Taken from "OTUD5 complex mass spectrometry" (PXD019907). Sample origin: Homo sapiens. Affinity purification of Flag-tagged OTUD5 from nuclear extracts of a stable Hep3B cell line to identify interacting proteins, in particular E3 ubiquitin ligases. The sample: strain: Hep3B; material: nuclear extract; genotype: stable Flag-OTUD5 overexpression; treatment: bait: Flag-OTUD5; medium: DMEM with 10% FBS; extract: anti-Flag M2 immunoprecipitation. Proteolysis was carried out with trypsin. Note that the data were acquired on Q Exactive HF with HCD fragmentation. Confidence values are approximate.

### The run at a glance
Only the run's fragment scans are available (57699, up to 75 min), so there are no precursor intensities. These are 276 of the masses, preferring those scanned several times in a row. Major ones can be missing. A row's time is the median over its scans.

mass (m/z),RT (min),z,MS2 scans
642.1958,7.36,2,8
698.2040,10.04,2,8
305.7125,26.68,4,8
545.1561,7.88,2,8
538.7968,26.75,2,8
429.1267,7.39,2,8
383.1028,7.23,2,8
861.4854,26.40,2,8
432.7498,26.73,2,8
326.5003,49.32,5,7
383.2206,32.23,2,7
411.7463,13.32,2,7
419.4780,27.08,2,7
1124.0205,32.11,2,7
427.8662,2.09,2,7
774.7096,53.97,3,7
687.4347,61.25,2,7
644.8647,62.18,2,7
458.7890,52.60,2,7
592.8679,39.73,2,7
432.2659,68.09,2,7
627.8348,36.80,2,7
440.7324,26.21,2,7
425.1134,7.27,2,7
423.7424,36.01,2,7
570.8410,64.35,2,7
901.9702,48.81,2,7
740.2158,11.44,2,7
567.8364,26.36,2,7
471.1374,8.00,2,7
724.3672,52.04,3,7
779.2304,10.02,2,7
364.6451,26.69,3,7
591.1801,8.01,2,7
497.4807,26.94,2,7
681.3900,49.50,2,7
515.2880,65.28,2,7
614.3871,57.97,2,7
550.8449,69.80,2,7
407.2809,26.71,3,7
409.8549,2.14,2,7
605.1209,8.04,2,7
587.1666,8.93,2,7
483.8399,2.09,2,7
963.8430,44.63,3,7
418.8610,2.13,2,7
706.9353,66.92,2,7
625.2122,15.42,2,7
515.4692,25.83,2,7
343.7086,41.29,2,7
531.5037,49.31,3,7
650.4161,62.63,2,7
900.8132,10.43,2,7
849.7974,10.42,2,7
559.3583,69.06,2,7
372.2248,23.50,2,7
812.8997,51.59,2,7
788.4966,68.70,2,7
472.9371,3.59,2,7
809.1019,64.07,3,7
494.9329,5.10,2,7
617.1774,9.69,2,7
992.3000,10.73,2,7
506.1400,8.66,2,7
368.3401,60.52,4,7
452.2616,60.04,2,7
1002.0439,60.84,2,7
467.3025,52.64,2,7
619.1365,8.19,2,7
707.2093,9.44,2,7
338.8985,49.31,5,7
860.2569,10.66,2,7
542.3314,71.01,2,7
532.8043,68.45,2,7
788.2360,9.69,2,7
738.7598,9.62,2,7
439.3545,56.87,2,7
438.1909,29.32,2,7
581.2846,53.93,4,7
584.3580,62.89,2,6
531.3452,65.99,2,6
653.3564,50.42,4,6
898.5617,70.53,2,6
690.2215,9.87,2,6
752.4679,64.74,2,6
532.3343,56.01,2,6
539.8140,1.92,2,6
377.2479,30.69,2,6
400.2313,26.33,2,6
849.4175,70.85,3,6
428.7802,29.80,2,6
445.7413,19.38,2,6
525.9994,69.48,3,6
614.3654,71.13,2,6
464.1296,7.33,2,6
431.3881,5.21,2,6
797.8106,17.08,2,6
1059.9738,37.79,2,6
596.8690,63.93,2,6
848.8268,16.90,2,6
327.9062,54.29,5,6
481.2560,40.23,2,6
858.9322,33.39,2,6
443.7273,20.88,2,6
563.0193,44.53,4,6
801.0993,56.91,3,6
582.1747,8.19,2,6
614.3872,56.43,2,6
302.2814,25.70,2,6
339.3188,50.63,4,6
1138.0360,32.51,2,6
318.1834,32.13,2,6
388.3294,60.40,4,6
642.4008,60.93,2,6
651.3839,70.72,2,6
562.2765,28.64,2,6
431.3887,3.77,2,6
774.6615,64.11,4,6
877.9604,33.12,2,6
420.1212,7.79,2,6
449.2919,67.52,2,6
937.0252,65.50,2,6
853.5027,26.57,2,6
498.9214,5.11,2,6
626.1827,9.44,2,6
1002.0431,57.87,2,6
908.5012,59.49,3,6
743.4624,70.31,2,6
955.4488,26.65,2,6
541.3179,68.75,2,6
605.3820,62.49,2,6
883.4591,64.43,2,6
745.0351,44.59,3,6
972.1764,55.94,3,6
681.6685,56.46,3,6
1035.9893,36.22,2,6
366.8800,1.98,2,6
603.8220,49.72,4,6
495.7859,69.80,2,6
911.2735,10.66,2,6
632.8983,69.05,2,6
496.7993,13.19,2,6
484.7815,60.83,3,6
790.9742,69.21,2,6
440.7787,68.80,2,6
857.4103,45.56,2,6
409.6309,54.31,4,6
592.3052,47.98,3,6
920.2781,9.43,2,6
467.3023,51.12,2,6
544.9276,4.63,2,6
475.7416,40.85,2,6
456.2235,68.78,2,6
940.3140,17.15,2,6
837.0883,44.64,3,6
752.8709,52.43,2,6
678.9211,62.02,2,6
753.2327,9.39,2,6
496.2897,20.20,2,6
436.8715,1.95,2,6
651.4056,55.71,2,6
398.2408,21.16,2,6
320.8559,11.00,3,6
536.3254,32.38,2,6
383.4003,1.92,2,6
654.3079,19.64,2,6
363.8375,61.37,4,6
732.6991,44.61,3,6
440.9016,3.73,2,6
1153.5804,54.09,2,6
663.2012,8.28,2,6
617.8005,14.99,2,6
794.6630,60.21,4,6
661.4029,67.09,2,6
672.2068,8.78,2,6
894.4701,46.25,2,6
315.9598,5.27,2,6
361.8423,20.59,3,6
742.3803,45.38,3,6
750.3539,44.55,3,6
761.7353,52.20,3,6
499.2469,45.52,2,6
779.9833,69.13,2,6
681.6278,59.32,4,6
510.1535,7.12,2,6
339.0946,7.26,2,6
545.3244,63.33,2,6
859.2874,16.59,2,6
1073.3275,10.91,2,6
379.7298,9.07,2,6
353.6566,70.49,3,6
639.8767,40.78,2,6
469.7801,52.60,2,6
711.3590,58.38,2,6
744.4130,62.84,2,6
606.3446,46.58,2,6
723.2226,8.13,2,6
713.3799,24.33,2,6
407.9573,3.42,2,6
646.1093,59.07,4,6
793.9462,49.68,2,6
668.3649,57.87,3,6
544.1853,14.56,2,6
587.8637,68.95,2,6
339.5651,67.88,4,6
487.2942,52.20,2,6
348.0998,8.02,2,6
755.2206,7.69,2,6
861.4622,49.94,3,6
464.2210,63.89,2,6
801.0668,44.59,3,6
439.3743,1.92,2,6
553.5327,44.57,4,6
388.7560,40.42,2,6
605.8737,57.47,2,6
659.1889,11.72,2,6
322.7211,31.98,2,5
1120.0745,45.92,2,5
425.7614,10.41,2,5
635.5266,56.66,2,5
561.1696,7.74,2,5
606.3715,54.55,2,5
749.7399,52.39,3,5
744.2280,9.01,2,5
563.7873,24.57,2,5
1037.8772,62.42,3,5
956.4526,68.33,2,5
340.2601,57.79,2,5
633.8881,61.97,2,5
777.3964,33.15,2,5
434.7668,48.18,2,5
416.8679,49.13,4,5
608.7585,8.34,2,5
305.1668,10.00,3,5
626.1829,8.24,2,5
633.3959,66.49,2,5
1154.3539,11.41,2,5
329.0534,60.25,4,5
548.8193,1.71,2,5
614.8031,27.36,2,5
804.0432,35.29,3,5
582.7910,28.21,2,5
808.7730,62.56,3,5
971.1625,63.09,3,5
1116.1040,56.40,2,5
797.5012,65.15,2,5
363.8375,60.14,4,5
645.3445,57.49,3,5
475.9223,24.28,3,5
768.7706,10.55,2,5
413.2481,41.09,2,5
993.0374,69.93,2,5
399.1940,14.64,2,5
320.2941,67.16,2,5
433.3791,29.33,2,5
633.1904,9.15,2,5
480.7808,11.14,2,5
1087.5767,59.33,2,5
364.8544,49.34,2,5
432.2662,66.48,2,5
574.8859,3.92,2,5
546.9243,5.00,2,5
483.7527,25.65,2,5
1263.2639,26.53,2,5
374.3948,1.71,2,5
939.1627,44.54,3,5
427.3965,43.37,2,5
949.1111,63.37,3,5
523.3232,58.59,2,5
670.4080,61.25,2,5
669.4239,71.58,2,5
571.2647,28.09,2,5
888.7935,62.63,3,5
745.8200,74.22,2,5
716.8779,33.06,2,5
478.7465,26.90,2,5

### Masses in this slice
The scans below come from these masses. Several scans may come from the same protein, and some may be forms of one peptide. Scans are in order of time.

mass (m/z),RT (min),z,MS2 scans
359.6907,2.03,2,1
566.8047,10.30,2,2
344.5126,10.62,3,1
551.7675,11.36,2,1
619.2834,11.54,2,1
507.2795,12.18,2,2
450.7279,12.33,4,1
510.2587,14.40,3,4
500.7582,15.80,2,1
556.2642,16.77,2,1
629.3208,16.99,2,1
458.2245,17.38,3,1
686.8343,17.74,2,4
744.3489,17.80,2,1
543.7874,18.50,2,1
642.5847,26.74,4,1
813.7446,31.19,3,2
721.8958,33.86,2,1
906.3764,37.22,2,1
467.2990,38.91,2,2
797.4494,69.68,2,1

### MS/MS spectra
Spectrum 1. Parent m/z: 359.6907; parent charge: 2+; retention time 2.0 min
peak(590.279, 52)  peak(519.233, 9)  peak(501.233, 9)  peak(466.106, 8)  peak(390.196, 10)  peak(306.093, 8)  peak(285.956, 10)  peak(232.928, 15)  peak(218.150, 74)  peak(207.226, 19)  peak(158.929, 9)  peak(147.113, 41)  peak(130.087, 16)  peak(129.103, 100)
ID: KAEGDAK - firm, 99%
Source protein: Non-histone chromosomal protein HMG-17 (HMGN2, P05204)
Peak annotations:
ion	m/z
y1 +K	147.11
y2 +A	218.15
y4 +GD	390.20
y5 +E	519.23
y6 +A	590.28
b5	501.23
y1-H2O	129.10
y1-NH3	130.09

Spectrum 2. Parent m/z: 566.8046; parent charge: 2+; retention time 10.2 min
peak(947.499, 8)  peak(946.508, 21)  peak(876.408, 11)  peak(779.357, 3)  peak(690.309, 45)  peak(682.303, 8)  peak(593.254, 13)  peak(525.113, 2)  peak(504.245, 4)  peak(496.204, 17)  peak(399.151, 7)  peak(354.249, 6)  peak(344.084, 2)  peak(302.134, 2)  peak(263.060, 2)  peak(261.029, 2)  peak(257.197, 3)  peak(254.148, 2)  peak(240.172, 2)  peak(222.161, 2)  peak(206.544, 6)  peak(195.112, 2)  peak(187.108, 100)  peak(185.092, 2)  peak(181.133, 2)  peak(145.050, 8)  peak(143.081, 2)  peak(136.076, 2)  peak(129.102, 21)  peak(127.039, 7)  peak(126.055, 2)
ID: KKPPPPDADPA - firm, 99%
Source protein: OTU domain-containing protein 5 (OTUD5, Q96G74)
Peak annotations:
ion	m/z
y2 +PA	187.11
y3 +D	302.13
y7	682.30
y8 +P	779.36
y9 +P	876.41
b2 +KK	257.20
b3 +P	354.25
b2-NH3	240.17
internal PP	195.11
internal PDAD	399.15
internal PPDAD	496.20
internal PPPPD	504.25
internal PPPDAD	593.25

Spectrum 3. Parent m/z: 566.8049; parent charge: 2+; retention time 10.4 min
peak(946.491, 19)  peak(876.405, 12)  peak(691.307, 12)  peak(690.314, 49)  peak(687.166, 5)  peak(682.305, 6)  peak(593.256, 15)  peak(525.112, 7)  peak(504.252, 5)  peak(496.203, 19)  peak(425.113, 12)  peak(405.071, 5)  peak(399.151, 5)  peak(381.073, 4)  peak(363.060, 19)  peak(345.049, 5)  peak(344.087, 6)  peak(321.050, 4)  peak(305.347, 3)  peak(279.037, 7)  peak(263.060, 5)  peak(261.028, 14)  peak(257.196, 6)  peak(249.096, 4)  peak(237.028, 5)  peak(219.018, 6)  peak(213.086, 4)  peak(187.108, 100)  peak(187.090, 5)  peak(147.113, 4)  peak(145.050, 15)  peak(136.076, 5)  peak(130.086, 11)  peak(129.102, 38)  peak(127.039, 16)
The same precursor as scan 2 and at about the same time. The peaks in common include that scan's b2, y2, y7 and y9.
ID: KKPPPPDADPA - tentative, 50%
Source protein: OTU domain-containing protein 5 (OTUD5, Q96G74), if the peptide is right
Peak annotations:
ion	m/z
y2 +PA	187.11
y7	682.31
y9 +PP	876.41
b2 +KK	257.20
b9	946.49
internal PDAD	399.15
internal PPDAD	496.20
internal PPPDAD	593.26

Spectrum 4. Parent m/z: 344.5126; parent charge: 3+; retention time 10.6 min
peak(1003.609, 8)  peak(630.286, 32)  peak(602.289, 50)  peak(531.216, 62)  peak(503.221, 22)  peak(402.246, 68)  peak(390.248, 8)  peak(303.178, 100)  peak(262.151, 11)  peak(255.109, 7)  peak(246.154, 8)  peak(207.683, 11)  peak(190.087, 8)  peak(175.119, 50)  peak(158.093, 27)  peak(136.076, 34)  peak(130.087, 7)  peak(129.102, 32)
ID: DRDSGVVGAR - firm, 99%
Source protein: OTU domain-containing protein 5 (OTUD5, Q96G74)
Peak annotations:
ion	m/z
y1 +R	175.12
y2 +A	246.15
y3 +G	303.18
y4 +V	402.25
b5	531.22
b6 +V	630.29
y1-NH3	158.09
b2-NH3	255.11
a5	503.22
a6	602.29

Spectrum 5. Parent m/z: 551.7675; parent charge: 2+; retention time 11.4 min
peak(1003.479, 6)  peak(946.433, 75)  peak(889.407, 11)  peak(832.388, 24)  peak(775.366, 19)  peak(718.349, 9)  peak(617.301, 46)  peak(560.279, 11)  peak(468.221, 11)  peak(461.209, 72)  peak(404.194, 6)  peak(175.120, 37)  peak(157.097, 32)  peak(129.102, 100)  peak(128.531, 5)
ID: GVGGGGTGVGGGDR - firm, 99%
Source protein: OTU domain-containing protein 5 (OTUD5, Q96G74)
Peak annotations:
ion	m/z
y1 +R	175.12
y4 +GGD	404.19
y5 +G	461.21
y6 +V	560.28
y7 +G	617.30
y8 +T	718.35
y9 +G	775.37
y10 +G	832.39
y11 +G	889.41
y12 +G	946.43
b2 +GV	157.10
b7-H2O	468.22
a2	129.10

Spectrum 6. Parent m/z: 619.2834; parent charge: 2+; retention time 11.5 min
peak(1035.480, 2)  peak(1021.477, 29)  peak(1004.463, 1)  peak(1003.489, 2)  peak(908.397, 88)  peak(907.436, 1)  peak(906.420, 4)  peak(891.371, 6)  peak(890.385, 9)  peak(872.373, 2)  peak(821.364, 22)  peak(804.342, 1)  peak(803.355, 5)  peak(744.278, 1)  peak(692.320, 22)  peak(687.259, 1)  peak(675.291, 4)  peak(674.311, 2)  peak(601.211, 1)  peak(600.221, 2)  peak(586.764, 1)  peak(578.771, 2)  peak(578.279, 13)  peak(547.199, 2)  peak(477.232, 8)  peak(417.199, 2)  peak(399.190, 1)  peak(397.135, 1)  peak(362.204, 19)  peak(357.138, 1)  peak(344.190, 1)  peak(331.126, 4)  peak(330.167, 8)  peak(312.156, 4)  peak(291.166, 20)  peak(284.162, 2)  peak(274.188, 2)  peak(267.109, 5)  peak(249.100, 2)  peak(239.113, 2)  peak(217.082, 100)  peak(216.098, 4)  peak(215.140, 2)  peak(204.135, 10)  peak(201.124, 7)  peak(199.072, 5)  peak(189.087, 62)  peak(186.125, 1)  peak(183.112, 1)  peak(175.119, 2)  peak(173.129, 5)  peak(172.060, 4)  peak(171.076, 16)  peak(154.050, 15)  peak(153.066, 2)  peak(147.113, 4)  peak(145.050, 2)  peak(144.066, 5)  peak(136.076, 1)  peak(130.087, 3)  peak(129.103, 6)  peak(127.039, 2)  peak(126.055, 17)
ID: SEISENTDASGK - firm, 99%
Source protein: LIM domain and actin-binding protein 1 (LIMA1, Q9UHB6)
Peak annotations:
ion	m/z
y1 +K	147.11
y2 +G	204.14
y3 +S	291.17
y4 +A	362.20
y5 +D	477.23
y6 +T	578.28
y7 +N	692.32
y8 +E	821.36
y9 +S	908.40
y10 +I	1021.48
b2 +SE	217.08
b3 +I	330.17
b4 +S	417.20
y1-H2O	129.10
y1-NH3	130.09
y2-H2O	186.13
y4-H2O	344.19
y7-H2O	674.31
y7-NH3	675.29
y8-H2O	803.36
y8-NH3	804.34
y9-H2O	890.39
y9-NH3	891.37
y10-NH3	1004.46
b2-H2O	199.07
b3-H2O	312.16
b4-H2O	399.19
a2	189.09
internal IS-CO	173.13
internal IS-H2O	183.11
internal IS	201.12
internal NT	216.10
internal SEN	331.13

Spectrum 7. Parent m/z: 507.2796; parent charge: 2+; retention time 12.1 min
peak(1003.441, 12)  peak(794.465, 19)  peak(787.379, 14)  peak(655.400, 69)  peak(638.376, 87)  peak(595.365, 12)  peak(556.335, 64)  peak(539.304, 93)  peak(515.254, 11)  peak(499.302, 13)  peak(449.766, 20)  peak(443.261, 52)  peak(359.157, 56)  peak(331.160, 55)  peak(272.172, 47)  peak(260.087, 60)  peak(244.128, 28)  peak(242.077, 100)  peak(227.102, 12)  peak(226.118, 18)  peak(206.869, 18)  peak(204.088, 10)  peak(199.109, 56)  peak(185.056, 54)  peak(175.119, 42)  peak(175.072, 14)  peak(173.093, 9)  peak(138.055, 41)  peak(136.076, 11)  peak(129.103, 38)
ID: DSGVVGARPR - firm, 99%
Source protein: OTU domain-containing protein 5 (OTUD5, Q96G74)
Peak annotations:
ion	m/z
y1 +R	175.12
y2 +P	272.17
y5 +GAR	556.34
y6 +V	655.40
y9++ +SGV	449.77
b3 +DSG	260.09
b4 +V	359.16
b6 +VG	515.25
y5-NH3	539.30
y6-NH3	638.38
y8-NH3	794.47
b2-H2O	185.06
b3-H2O	242.08
a2	175.07
a4	331.16
internal SGV-H2O	226.12
internal SGV	244.13

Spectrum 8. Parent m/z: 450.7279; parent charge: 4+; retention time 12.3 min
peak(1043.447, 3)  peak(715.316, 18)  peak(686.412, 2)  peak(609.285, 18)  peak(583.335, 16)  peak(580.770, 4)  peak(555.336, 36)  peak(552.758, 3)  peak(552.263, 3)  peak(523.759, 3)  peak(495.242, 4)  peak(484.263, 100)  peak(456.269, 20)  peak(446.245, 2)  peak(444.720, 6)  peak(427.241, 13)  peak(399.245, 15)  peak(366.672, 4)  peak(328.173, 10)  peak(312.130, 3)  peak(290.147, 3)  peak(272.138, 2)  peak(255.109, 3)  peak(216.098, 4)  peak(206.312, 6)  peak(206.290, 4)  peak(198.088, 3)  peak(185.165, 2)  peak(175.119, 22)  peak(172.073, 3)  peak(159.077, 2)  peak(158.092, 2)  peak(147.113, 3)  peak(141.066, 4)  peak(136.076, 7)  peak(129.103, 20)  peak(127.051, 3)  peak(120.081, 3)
ID: RGGGVGVGGGGTGVGGGDRDR - firm, 99%
Source protein: OTU domain-containing protein 5 (OTUD5, Q96G74)
Peak annotations:
ion	m/z
y1 +R	175.12
y2 +D	290.15
y3 +R	446.25
y7++	366.67
y9++ +GV	444.72
y10++ +T	495.24
y11++ +G	523.76
y12++ +G	552.26
y13++ +G	580.77
y14++ +G	609.29
b4	328.17
b5 +V	427.24
b6 +G	484.26
b7 +V	583.34
y1-NH3	158.09
y2-H2O	272.14
y7-NH3	715.32
a5	399.25
a6	456.27
a7	555.34
internal GT-H2O	141.07
internal GT	159.08
internal GGG	172.07
internal GGT-H2O	198.09
internal GGT	216.10

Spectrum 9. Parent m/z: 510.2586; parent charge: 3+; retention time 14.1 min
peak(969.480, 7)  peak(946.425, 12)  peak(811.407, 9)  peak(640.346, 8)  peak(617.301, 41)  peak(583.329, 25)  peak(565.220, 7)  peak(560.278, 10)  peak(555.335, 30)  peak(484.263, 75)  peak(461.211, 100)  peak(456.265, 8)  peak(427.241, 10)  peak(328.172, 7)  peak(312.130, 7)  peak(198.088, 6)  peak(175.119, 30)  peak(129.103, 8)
Compared with scan 8, this peptide measures about 271.13 Da lighter. Shared peaks include scan 8's b4, b5, b6, b7 and y1.
ID: RGGGVGVGGGGTGVGGGDR - firm, 99%
Source protein: OTU domain-containing protein 5 (OTUD5, Q96G74)
Peak annotations:
ion	m/z
y1 +R	175.12
y5	461.21
y6 +V	560.28
y7 +G	617.30
y12	946.43
b4	328.17
b5 +V	427.24
b6 +G	484.26
b7 +V	583.33
b8 +G	640.35
b11 +GGG	811.41
b13 +TG	969.48
a6	456.27
a7	555.34

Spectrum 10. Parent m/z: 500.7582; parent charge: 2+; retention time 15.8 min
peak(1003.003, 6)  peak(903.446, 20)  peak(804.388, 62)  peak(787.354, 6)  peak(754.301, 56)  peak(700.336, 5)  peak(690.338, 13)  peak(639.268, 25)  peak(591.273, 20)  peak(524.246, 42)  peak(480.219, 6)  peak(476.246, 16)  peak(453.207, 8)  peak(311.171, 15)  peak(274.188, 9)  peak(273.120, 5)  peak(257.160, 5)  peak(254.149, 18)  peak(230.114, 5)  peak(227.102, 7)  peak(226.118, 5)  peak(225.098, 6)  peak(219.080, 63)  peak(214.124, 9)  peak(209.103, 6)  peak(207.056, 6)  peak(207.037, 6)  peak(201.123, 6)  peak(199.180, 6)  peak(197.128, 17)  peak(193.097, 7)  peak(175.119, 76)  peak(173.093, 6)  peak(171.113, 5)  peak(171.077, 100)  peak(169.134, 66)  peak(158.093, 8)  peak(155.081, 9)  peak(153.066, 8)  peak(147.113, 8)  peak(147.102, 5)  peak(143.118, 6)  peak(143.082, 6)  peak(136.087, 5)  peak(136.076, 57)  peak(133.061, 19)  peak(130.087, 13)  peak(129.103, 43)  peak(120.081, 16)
ID: PVNVDEATR - firm, 99%
Source protein: Ribosomal biogenesis factor (RBIS, Q8N0T1)
Peak annotations:
ion	m/z
y1 +R	175.12
y4 +EAT	476.25
y5 +D	591.27
y6 +V	690.34
y7 +N	804.39
y8 +V	903.45
b2 +PV	197.13
b3 +N	311.17
y1-NH3	158.09
y4-NH3++	230.11
y7-NH3	787.35
a2	169.13

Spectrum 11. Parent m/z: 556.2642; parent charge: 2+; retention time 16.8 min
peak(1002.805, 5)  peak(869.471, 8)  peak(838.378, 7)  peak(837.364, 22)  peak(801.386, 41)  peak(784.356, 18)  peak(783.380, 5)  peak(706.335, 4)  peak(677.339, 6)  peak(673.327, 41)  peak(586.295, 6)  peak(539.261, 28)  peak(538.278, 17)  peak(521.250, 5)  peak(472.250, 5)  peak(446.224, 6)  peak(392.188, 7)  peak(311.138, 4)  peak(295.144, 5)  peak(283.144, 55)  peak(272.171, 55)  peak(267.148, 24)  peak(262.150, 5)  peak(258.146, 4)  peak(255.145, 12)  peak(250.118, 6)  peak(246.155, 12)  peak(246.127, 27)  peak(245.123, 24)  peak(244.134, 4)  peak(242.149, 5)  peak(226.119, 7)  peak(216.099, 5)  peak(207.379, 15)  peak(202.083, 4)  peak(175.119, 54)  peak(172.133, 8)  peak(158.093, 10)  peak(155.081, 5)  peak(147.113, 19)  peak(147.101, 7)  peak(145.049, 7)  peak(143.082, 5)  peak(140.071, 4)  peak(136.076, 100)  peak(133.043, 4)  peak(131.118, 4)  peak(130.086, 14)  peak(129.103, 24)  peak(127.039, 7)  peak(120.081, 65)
ID: YFQSNAEPR - firm, 99%
Source protein: Non-structural maintenance of chromosomes element 1 homolog (NSMCE1, Q8WV22)
Peak annotations:
ion	m/z
y1 +R	175.12
y2 +P	272.17
y4 +AE	472.25
y5 +N	586.30
y6 +S	673.33
y7 +Q	801.39
b2 +YF	311.14
y1-NH3	158.09
y2-NH3	255.15
y7-H2O	783.38
y7-NH3	784.36
y7-H2O++	392.19
a2	283.14
internal SN	202.08
internal QS	216.10
imm(F)	120.08
imm(Y)	136.08

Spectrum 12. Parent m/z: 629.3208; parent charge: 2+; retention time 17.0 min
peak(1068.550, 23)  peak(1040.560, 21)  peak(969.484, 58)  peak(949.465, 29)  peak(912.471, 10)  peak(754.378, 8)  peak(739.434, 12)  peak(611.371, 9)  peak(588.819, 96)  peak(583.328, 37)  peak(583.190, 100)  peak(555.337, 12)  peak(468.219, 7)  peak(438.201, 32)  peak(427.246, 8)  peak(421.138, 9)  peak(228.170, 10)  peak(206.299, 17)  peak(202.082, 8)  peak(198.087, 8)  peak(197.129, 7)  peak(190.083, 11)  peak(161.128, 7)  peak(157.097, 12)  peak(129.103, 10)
Compared with scan 9, the neutral mass is about 271.13 Da lighter. The peaks in common include that scan's b5, b7 and b13. Shifted by that mass: that scan's y5 to 190.08 (y3 here).
ID: RGGGVGVGGGGTGVGGG - good, 90%
Source protein: OTU domain-containing protein 5 (OTUD5, Q96G74)
Peak annotations:
ion	m/z
y3 +GGG	190.08
b5	427.25
b7 +GV	583.33
b12	912.47
b13 +G	969.48
b14 +V	1068.55
a7	555.34
a14	1040.56

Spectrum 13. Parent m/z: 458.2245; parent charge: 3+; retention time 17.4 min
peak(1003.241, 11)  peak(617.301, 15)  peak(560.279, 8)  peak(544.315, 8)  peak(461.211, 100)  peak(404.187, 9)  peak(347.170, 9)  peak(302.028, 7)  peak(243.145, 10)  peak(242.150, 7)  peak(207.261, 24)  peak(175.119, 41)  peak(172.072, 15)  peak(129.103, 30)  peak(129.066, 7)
Against scan 9, the neutral mass is about 156.10 Da lighter. Shared peaks include scan 9's y1, y5, y6 and y7. Shifted by that mass: that scan's b4 to 172.07 (b3 here).
ID: GGGVGVGGGGTGVGGGDR - good, 90%
Source protein: OTU domain-containing protein 5 (OTUD5, Q96G74)
Peak annotations:
ion	m/z
y1 +R	175.12
y3 +GD	347.17
y4 +G	404.19
y5 +G	461.21
y6 +V	560.28
y7 +G	617.30
b3 +GGG	172.07

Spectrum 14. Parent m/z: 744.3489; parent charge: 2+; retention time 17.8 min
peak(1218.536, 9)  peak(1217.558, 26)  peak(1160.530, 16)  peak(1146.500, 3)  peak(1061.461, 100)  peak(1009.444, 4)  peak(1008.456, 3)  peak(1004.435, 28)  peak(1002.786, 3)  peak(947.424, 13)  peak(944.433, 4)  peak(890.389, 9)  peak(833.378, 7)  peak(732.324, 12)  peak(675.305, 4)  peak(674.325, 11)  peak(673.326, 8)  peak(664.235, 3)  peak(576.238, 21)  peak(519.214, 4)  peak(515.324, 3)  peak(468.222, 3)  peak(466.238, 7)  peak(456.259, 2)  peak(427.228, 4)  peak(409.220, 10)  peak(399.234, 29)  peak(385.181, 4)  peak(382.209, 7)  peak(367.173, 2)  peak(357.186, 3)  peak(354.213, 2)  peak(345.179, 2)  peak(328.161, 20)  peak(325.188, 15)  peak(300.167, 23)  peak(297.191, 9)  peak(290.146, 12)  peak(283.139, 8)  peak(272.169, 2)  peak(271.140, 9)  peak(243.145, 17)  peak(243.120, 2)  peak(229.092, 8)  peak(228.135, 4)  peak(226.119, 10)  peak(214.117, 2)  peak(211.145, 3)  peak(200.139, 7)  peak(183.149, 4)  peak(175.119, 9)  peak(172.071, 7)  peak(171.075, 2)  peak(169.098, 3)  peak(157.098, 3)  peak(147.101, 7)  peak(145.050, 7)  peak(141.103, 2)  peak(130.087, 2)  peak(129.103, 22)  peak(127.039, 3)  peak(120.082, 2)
Against scan 13, this peptide measures about 115.03 Da heavier. Shared peaks include scan 13's b3. Shifted by that mass: scan 13's y1 to 290.15 (y2 here), y4 to 519.21 (y5 here), y5 to 576.24 (y6 here), y6 to 675.31 (y7 here), y7 to 732.32 (y8 here).
ID: GGGVGVGGGGTGVGGGDRD - firm, 99%
Source protein: OTU domain-containing protein 5 (OTUD5, Q96G74)
Peak annotations:
ion	m/z
y2 +RD	290.15
y5 +GGD	519.21
y6 +G	576.24
y7 +V	675.31
y8 +G	732.32
y9 +T	833.38
y10 +G	890.39
y11 +G	947.42
y12 +G	1004.44
y13 +G	1061.46
y14 +V	1160.53
y15 +G	1217.56
b3 +GGG	172.07
b4 +V	271.14
b5 +G	328.16
b6 +V	427.23
b6-H2O	409.22
b7-H2O	466.24
a4	243.15
a5	300.17
a6	399.23
internal GV-CO	129.10
internal GV	157.10
internal GGV	214.12
internal GGGG	229.09

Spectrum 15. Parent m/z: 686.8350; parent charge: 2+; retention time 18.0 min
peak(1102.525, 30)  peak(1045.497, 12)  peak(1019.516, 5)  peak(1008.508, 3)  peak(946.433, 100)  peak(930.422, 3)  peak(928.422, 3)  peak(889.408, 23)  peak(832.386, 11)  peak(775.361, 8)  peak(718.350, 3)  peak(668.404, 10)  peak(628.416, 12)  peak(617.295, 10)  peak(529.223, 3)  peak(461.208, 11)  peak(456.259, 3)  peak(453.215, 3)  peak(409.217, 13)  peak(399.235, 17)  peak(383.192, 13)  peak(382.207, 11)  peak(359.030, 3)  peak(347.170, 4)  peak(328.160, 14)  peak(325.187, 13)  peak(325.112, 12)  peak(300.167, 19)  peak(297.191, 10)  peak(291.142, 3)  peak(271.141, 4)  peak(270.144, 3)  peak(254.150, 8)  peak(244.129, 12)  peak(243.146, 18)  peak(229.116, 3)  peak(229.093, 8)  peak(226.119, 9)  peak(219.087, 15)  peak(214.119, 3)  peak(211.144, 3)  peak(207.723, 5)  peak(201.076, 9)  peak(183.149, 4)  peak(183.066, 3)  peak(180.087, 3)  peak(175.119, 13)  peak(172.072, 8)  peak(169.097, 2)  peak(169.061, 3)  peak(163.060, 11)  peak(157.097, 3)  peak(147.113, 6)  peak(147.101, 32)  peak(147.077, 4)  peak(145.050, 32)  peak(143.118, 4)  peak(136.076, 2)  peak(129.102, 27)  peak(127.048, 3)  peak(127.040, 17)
The same neutral mass as scan 13, at another charge. The peaks in common include that scan's b3, y1, y3, y5 and y7.
ID: GGGVGVGGGGTGVGGGDR - firm, 99%
Source protein: OTU domain-containing protein 5 (OTUD5, Q96G74)
Peak annotations:
ion	m/z
y1 +R	175.12
y3 +GD	347.17
y5 +GG	461.21
y7 +GV	617.30
y8 +T	718.35
y9 +G	775.36
y10 +G	832.39
y11 +G	889.41
y12 +G	946.43
y13 +V	1045.50
y14 +G	1102.53
b3 +GGG	172.07
b4 +V	271.14
b5 +G	328.16
y12-H2O	928.42
b6-H2O	409.22
a4	243.15
a5	300.17
internal GV-CO	129.10
internal GV	157.10
internal GGV	214.12
internal GGGG	229.09

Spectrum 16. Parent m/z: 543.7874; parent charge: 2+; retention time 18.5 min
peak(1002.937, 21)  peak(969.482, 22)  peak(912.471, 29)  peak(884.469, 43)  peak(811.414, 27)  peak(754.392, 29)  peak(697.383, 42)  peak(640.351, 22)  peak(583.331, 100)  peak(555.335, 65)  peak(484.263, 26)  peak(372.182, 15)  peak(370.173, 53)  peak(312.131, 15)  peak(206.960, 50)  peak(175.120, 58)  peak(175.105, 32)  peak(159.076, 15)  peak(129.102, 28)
Against scan 12, the neutral mass is about 171.07 Da lighter. Shared peaks include scan 12's b7, b12 and b13.
ID: RGGGVGVGGGGTGV - firm, 99%
Source protein: OTU domain-containing protein 5 (OTUD5, Q96G74)
Peak annotations:
ion	m/z
y2 +GV	175.11
b6	484.26
b7 +V	583.33
b8 +G	640.35
b9 +G	697.38
b10 +G	754.39
b11 +G	811.41
b12 +T	912.47
b13 +G	969.48
y5-H2O	372.18
a7	555.34
a12	884.47
internal GT	159.08

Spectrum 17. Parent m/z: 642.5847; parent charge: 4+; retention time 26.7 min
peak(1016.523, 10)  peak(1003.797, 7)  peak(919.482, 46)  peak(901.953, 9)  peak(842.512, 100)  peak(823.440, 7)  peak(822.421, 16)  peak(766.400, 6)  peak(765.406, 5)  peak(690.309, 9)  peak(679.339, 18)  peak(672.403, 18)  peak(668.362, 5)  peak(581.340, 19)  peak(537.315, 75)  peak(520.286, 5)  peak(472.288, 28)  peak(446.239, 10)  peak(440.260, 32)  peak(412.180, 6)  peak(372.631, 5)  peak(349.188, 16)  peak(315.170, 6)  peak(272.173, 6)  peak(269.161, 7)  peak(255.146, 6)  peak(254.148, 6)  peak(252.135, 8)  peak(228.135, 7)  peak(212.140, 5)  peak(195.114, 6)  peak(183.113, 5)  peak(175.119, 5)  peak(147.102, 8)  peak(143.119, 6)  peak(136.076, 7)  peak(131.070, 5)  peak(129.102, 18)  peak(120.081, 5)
ID: KKPPPPDADPANEPPPPGPMPPAPR - firm, 99%
Source protein: OTU domain-containing protein 5 (OTUD5, Q96G74)
Peak annotations:
ion	m/z
y1 +R	175.12
y2 +P	272.17
y4 +PA	440.26
y5 +P	537.32
y5++	269.16
y6 +M	668.36
y7 +P	765.41
y8 +G	822.42
y9 +P	919.48
y10 +P	1016.52
b2++ +KK	129.10
b7+++	254.15
b13++	679.34
b18++	901.95
y2-NH3	255.15
y5-NH3	520.29
internal PP	195.11
internal PPG	252.14
internal PPPG	349.19
internal PANE	412.18
internal PPPPG	446.24

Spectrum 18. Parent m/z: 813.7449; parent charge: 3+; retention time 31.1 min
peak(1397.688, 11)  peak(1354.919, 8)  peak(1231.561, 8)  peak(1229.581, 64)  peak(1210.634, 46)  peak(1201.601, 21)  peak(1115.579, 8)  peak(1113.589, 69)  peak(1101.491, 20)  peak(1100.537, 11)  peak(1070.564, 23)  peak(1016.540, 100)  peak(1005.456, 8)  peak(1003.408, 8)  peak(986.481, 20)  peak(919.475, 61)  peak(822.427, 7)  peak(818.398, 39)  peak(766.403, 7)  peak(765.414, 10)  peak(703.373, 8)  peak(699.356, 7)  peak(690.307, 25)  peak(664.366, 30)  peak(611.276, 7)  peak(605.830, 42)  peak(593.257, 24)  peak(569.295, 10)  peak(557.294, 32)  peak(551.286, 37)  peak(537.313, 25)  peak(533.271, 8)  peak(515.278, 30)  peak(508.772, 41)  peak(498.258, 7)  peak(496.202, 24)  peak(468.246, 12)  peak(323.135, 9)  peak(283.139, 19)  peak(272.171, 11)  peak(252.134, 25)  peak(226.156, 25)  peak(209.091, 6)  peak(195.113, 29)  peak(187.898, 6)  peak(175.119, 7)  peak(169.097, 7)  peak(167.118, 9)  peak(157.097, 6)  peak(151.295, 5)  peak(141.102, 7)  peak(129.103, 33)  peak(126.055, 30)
Relative to scan 17, this peptide measures about 128.10 Da lighter. Recurring here: scan 17's y1, y2, y5, y7, y8, y9 and y10.
ID: KPPPPDADPANEPPPPGPMPPAPR - firm, 99%
Source protein: OTU domain-containing protein 5 (OTUD5, Q96G74)
Peak annotations:
ion	m/z
y1 +R	175.12
y2 +P	272.17
y5 +PPA	537.31
y7 +PM	765.41
y8 +G	822.43
y9 +P	919.48
y10 +P	1016.54
y10++	508.77
y11 +P	1113.59
y11++	557.29
y12 +P	1210.63
y12++	605.83
b2 +KP	226.16
b7	703.37
b8 +D	818.40
b10 +PA	986.48
b11 +N	1100.54
b12 +E	1229.58
internal PA-CO	141.10
internal PP-CO	167.12
internal PA	169.10
internal PP	195.11
internal PPG	252.13
internal PAN	283.14
internal PPDAD	496.20
internal PPPDAD	593.26

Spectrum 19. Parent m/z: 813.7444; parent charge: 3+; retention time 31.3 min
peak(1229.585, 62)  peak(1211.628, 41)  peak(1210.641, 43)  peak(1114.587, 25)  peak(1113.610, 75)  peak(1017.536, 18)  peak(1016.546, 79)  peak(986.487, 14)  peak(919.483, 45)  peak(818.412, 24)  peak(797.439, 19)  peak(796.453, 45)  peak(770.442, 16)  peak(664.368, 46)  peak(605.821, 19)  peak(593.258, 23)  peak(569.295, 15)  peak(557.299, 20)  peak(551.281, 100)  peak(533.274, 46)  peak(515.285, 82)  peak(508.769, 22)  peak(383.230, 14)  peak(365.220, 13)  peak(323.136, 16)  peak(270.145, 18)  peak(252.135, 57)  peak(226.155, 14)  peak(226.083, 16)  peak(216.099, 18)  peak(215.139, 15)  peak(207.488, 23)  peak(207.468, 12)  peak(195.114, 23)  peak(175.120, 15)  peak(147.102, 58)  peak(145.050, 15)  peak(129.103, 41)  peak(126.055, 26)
Same precursor as scan 18 and at about the same time. The peaks in common include that scan's b12, y1, y9, y10, y10++, y11++, y12 and y12++.
ID: KPPPPDADPANEPPPPGPMPPAPR - good, 90%
Source protein: OTU domain-containing protein 5 (OTUD5, Q96G74)
Peak annotations:
ion	m/z
y1 +R	175.12
y9	919.48
y10 +P	1016.55
y10++	508.77
y11++ +P	557.30
y12 +P	1210.64
y12++	605.82
b2 +KP	226.16
b8	818.41
b10 +PA	986.49
b12 +NE	1229.59
internal PPG	252.14
internal PPPDAD	593.26

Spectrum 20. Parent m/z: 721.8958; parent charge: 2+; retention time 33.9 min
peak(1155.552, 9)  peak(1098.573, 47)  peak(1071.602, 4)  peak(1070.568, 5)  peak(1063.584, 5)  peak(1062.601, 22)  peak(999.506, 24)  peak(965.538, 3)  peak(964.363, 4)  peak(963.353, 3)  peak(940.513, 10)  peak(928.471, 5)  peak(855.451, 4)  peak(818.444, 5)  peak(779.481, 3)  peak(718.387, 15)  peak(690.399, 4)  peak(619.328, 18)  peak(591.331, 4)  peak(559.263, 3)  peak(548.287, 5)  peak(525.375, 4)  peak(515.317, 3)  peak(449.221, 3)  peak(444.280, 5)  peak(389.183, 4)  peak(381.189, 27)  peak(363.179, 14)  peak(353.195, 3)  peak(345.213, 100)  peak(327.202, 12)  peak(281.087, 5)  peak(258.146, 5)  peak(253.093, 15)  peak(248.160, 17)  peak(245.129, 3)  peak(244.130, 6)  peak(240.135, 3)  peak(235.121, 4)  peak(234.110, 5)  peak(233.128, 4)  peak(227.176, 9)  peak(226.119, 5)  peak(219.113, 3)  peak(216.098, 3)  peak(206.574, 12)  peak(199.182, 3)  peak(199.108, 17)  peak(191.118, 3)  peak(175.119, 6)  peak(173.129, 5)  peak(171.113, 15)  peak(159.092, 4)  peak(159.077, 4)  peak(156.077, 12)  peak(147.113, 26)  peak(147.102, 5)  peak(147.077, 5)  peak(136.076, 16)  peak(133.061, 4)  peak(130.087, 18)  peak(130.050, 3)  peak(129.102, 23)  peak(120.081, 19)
ID: KDHPFGFVAVPTK - firm, 99%
Source protein: SUMO-conjugating enzyme UBC9 (UBE2I, P63279)
Peak annotations:
ion	m/z
y1 +K	147.11
y2 +T	248.16
y3 +P	345.21
y4 +V	444.28
y5 +A	515.32
y9	965.54
y10 +P	1062.60
b2 +KD	244.13
b3 +H	381.19
b8	928.47
b9 +A	999.51
b10 +V	1098.57
y1-H2O	129.10
y1-NH3	130.09
y3-H2O	327.20
y11-H2O++	591.33
b2-H2O	226.12
b3-H2O	363.18
a3	353.20
internal VA	171.11
internal PT	199.11
internal HP	235.12
internal PF	245.13
internal DH	253.09
internal PFGF	449.22
internal PFGFV	548.29
internal PFGFVA	619.33
imm(F)	120.08

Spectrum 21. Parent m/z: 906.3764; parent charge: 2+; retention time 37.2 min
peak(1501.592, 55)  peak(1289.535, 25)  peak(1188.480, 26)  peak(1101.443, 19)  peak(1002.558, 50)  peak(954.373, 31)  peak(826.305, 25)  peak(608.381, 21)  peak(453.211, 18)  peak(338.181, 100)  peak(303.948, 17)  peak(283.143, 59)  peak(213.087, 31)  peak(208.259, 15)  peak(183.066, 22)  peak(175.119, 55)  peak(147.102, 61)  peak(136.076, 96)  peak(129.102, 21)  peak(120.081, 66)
ID: FYPDTSFQEDEDYR - firm, 99%
Source protein: Regulation of nuclear pre-mRNA domain-containing protein 2 (RPRD2, Q5VT52)
Peak annotations:
ion	m/z
y1 +R	175.12
y2 +Y	338.18
y3 +D	453.21
y6 +EDE	826.31
y7 +Q	954.37
y8 +F	1101.44
y9 +S	1188.48
y10 +T	1289.54
y12 +PD	1501.59
a2	283.14
internal PD	213.09
imm(F)	120.08
imm(Y)	136.08

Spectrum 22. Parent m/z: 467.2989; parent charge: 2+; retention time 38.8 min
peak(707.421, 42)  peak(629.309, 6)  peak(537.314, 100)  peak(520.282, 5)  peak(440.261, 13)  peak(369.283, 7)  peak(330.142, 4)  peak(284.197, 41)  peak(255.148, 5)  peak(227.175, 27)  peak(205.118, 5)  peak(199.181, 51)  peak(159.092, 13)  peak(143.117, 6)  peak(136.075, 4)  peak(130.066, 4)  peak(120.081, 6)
ID: LIGIPPAPR - firm, 99%
Source protein: Stress-70 protein, mitochondrial (HSPA9, P38646)
Peak annotations:
ion	m/z
y4	440.26
y5 +P	537.31
y7 +GI	707.42
b2 +LI	227.18
b3 +G	284.20
y2-NH3	255.15
a2	199.18

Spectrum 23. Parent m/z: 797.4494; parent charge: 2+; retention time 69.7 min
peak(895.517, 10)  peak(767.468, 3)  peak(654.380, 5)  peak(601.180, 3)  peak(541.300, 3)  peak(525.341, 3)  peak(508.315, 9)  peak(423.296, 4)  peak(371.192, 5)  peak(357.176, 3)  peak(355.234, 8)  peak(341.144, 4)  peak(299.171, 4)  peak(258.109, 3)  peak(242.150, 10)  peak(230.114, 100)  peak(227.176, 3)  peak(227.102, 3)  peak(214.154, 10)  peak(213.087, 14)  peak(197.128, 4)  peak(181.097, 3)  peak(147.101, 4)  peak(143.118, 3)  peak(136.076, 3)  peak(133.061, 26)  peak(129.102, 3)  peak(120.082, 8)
ID: QILLGIQELLNEPN - good, 90%
Source protein: SUMO-conjugating enzyme UBC9 (UBE2I, P63279)
Peak annotations:
ion	m/z
y1 +N	133.06
y2 +P	230.11
b2 +QI	242.15
b3 +L	355.23
b5 +LG	525.34
y2-NH3	213.09
y3-H2O	341.14
b5-NH3	508.32
a2	214.15
internal EP	227.10
internal IL	227.18
internal QE	258.11
internal GIQ	299.17
internal LNE	357.18
internal IQE	371.19

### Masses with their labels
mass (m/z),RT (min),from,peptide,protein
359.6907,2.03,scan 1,KAEGDAK,HMGN2
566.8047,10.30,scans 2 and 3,KKPPPPDADPA,OTUD5
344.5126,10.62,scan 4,DRDSGVVGAR,OTUD5
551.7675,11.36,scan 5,GVGGGGTGVGGGDR,OTUD5
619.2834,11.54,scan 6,SEISENTDASGK,LIMA1
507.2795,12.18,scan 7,DSGVVGARPR,OTUD5
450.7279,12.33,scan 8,RGGGVGVGGGGTGVGGGDRDR,OTUD5
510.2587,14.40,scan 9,RGGGVGVGGGGTGVGGGDR,OTUD5
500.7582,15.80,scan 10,PVNVDEATR,RBIS
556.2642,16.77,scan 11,YFQSNAEPR,NSMCE1
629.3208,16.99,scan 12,RGGGVGVGGGGTGVGGG,OTUD5
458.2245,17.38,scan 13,GGGVGVGGGGTGVGGGDR,OTUD5
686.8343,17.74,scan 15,GGGVGVGGGGTGVGGGDR,OTUD5
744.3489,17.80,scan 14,GGGVGVGGGGTGVGGGDRD,OTUD5
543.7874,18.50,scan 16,RGGGVGVGGGGTGV,OTUD5
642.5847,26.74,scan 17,KKPPPPDADPANEPPPPGPMPPAPR,OTUD5
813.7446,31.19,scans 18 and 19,KPPPPDADPANEPPPPGPMPPAPR,OTUD5
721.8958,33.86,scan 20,KDHPFGFVAVPTK,UBE2I
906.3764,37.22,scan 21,FYPDTSFQEDEDYR,RPRD2
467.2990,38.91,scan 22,LIGIPPAPR,HSPA9
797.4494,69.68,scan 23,QILLGIQELLNEPN,UBE2I

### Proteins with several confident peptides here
- Scans 2, 4, 5, 7, 8, 9, 12, 13, 14, 15, 16, 17, 18 and 19: 12 peptides of OTU domain-containing protein 5 (OTUD5, Q96G74). These scans cover residues 7-62 of its 571 residues. Scan 3 may belong here too.
- Scans 20 and 23: 2 peptides of SUMO-conjugating enzyme UBC9 (UBE2I, P63279). These scans cover residues 18-30 and 111-124 of its 158 residues.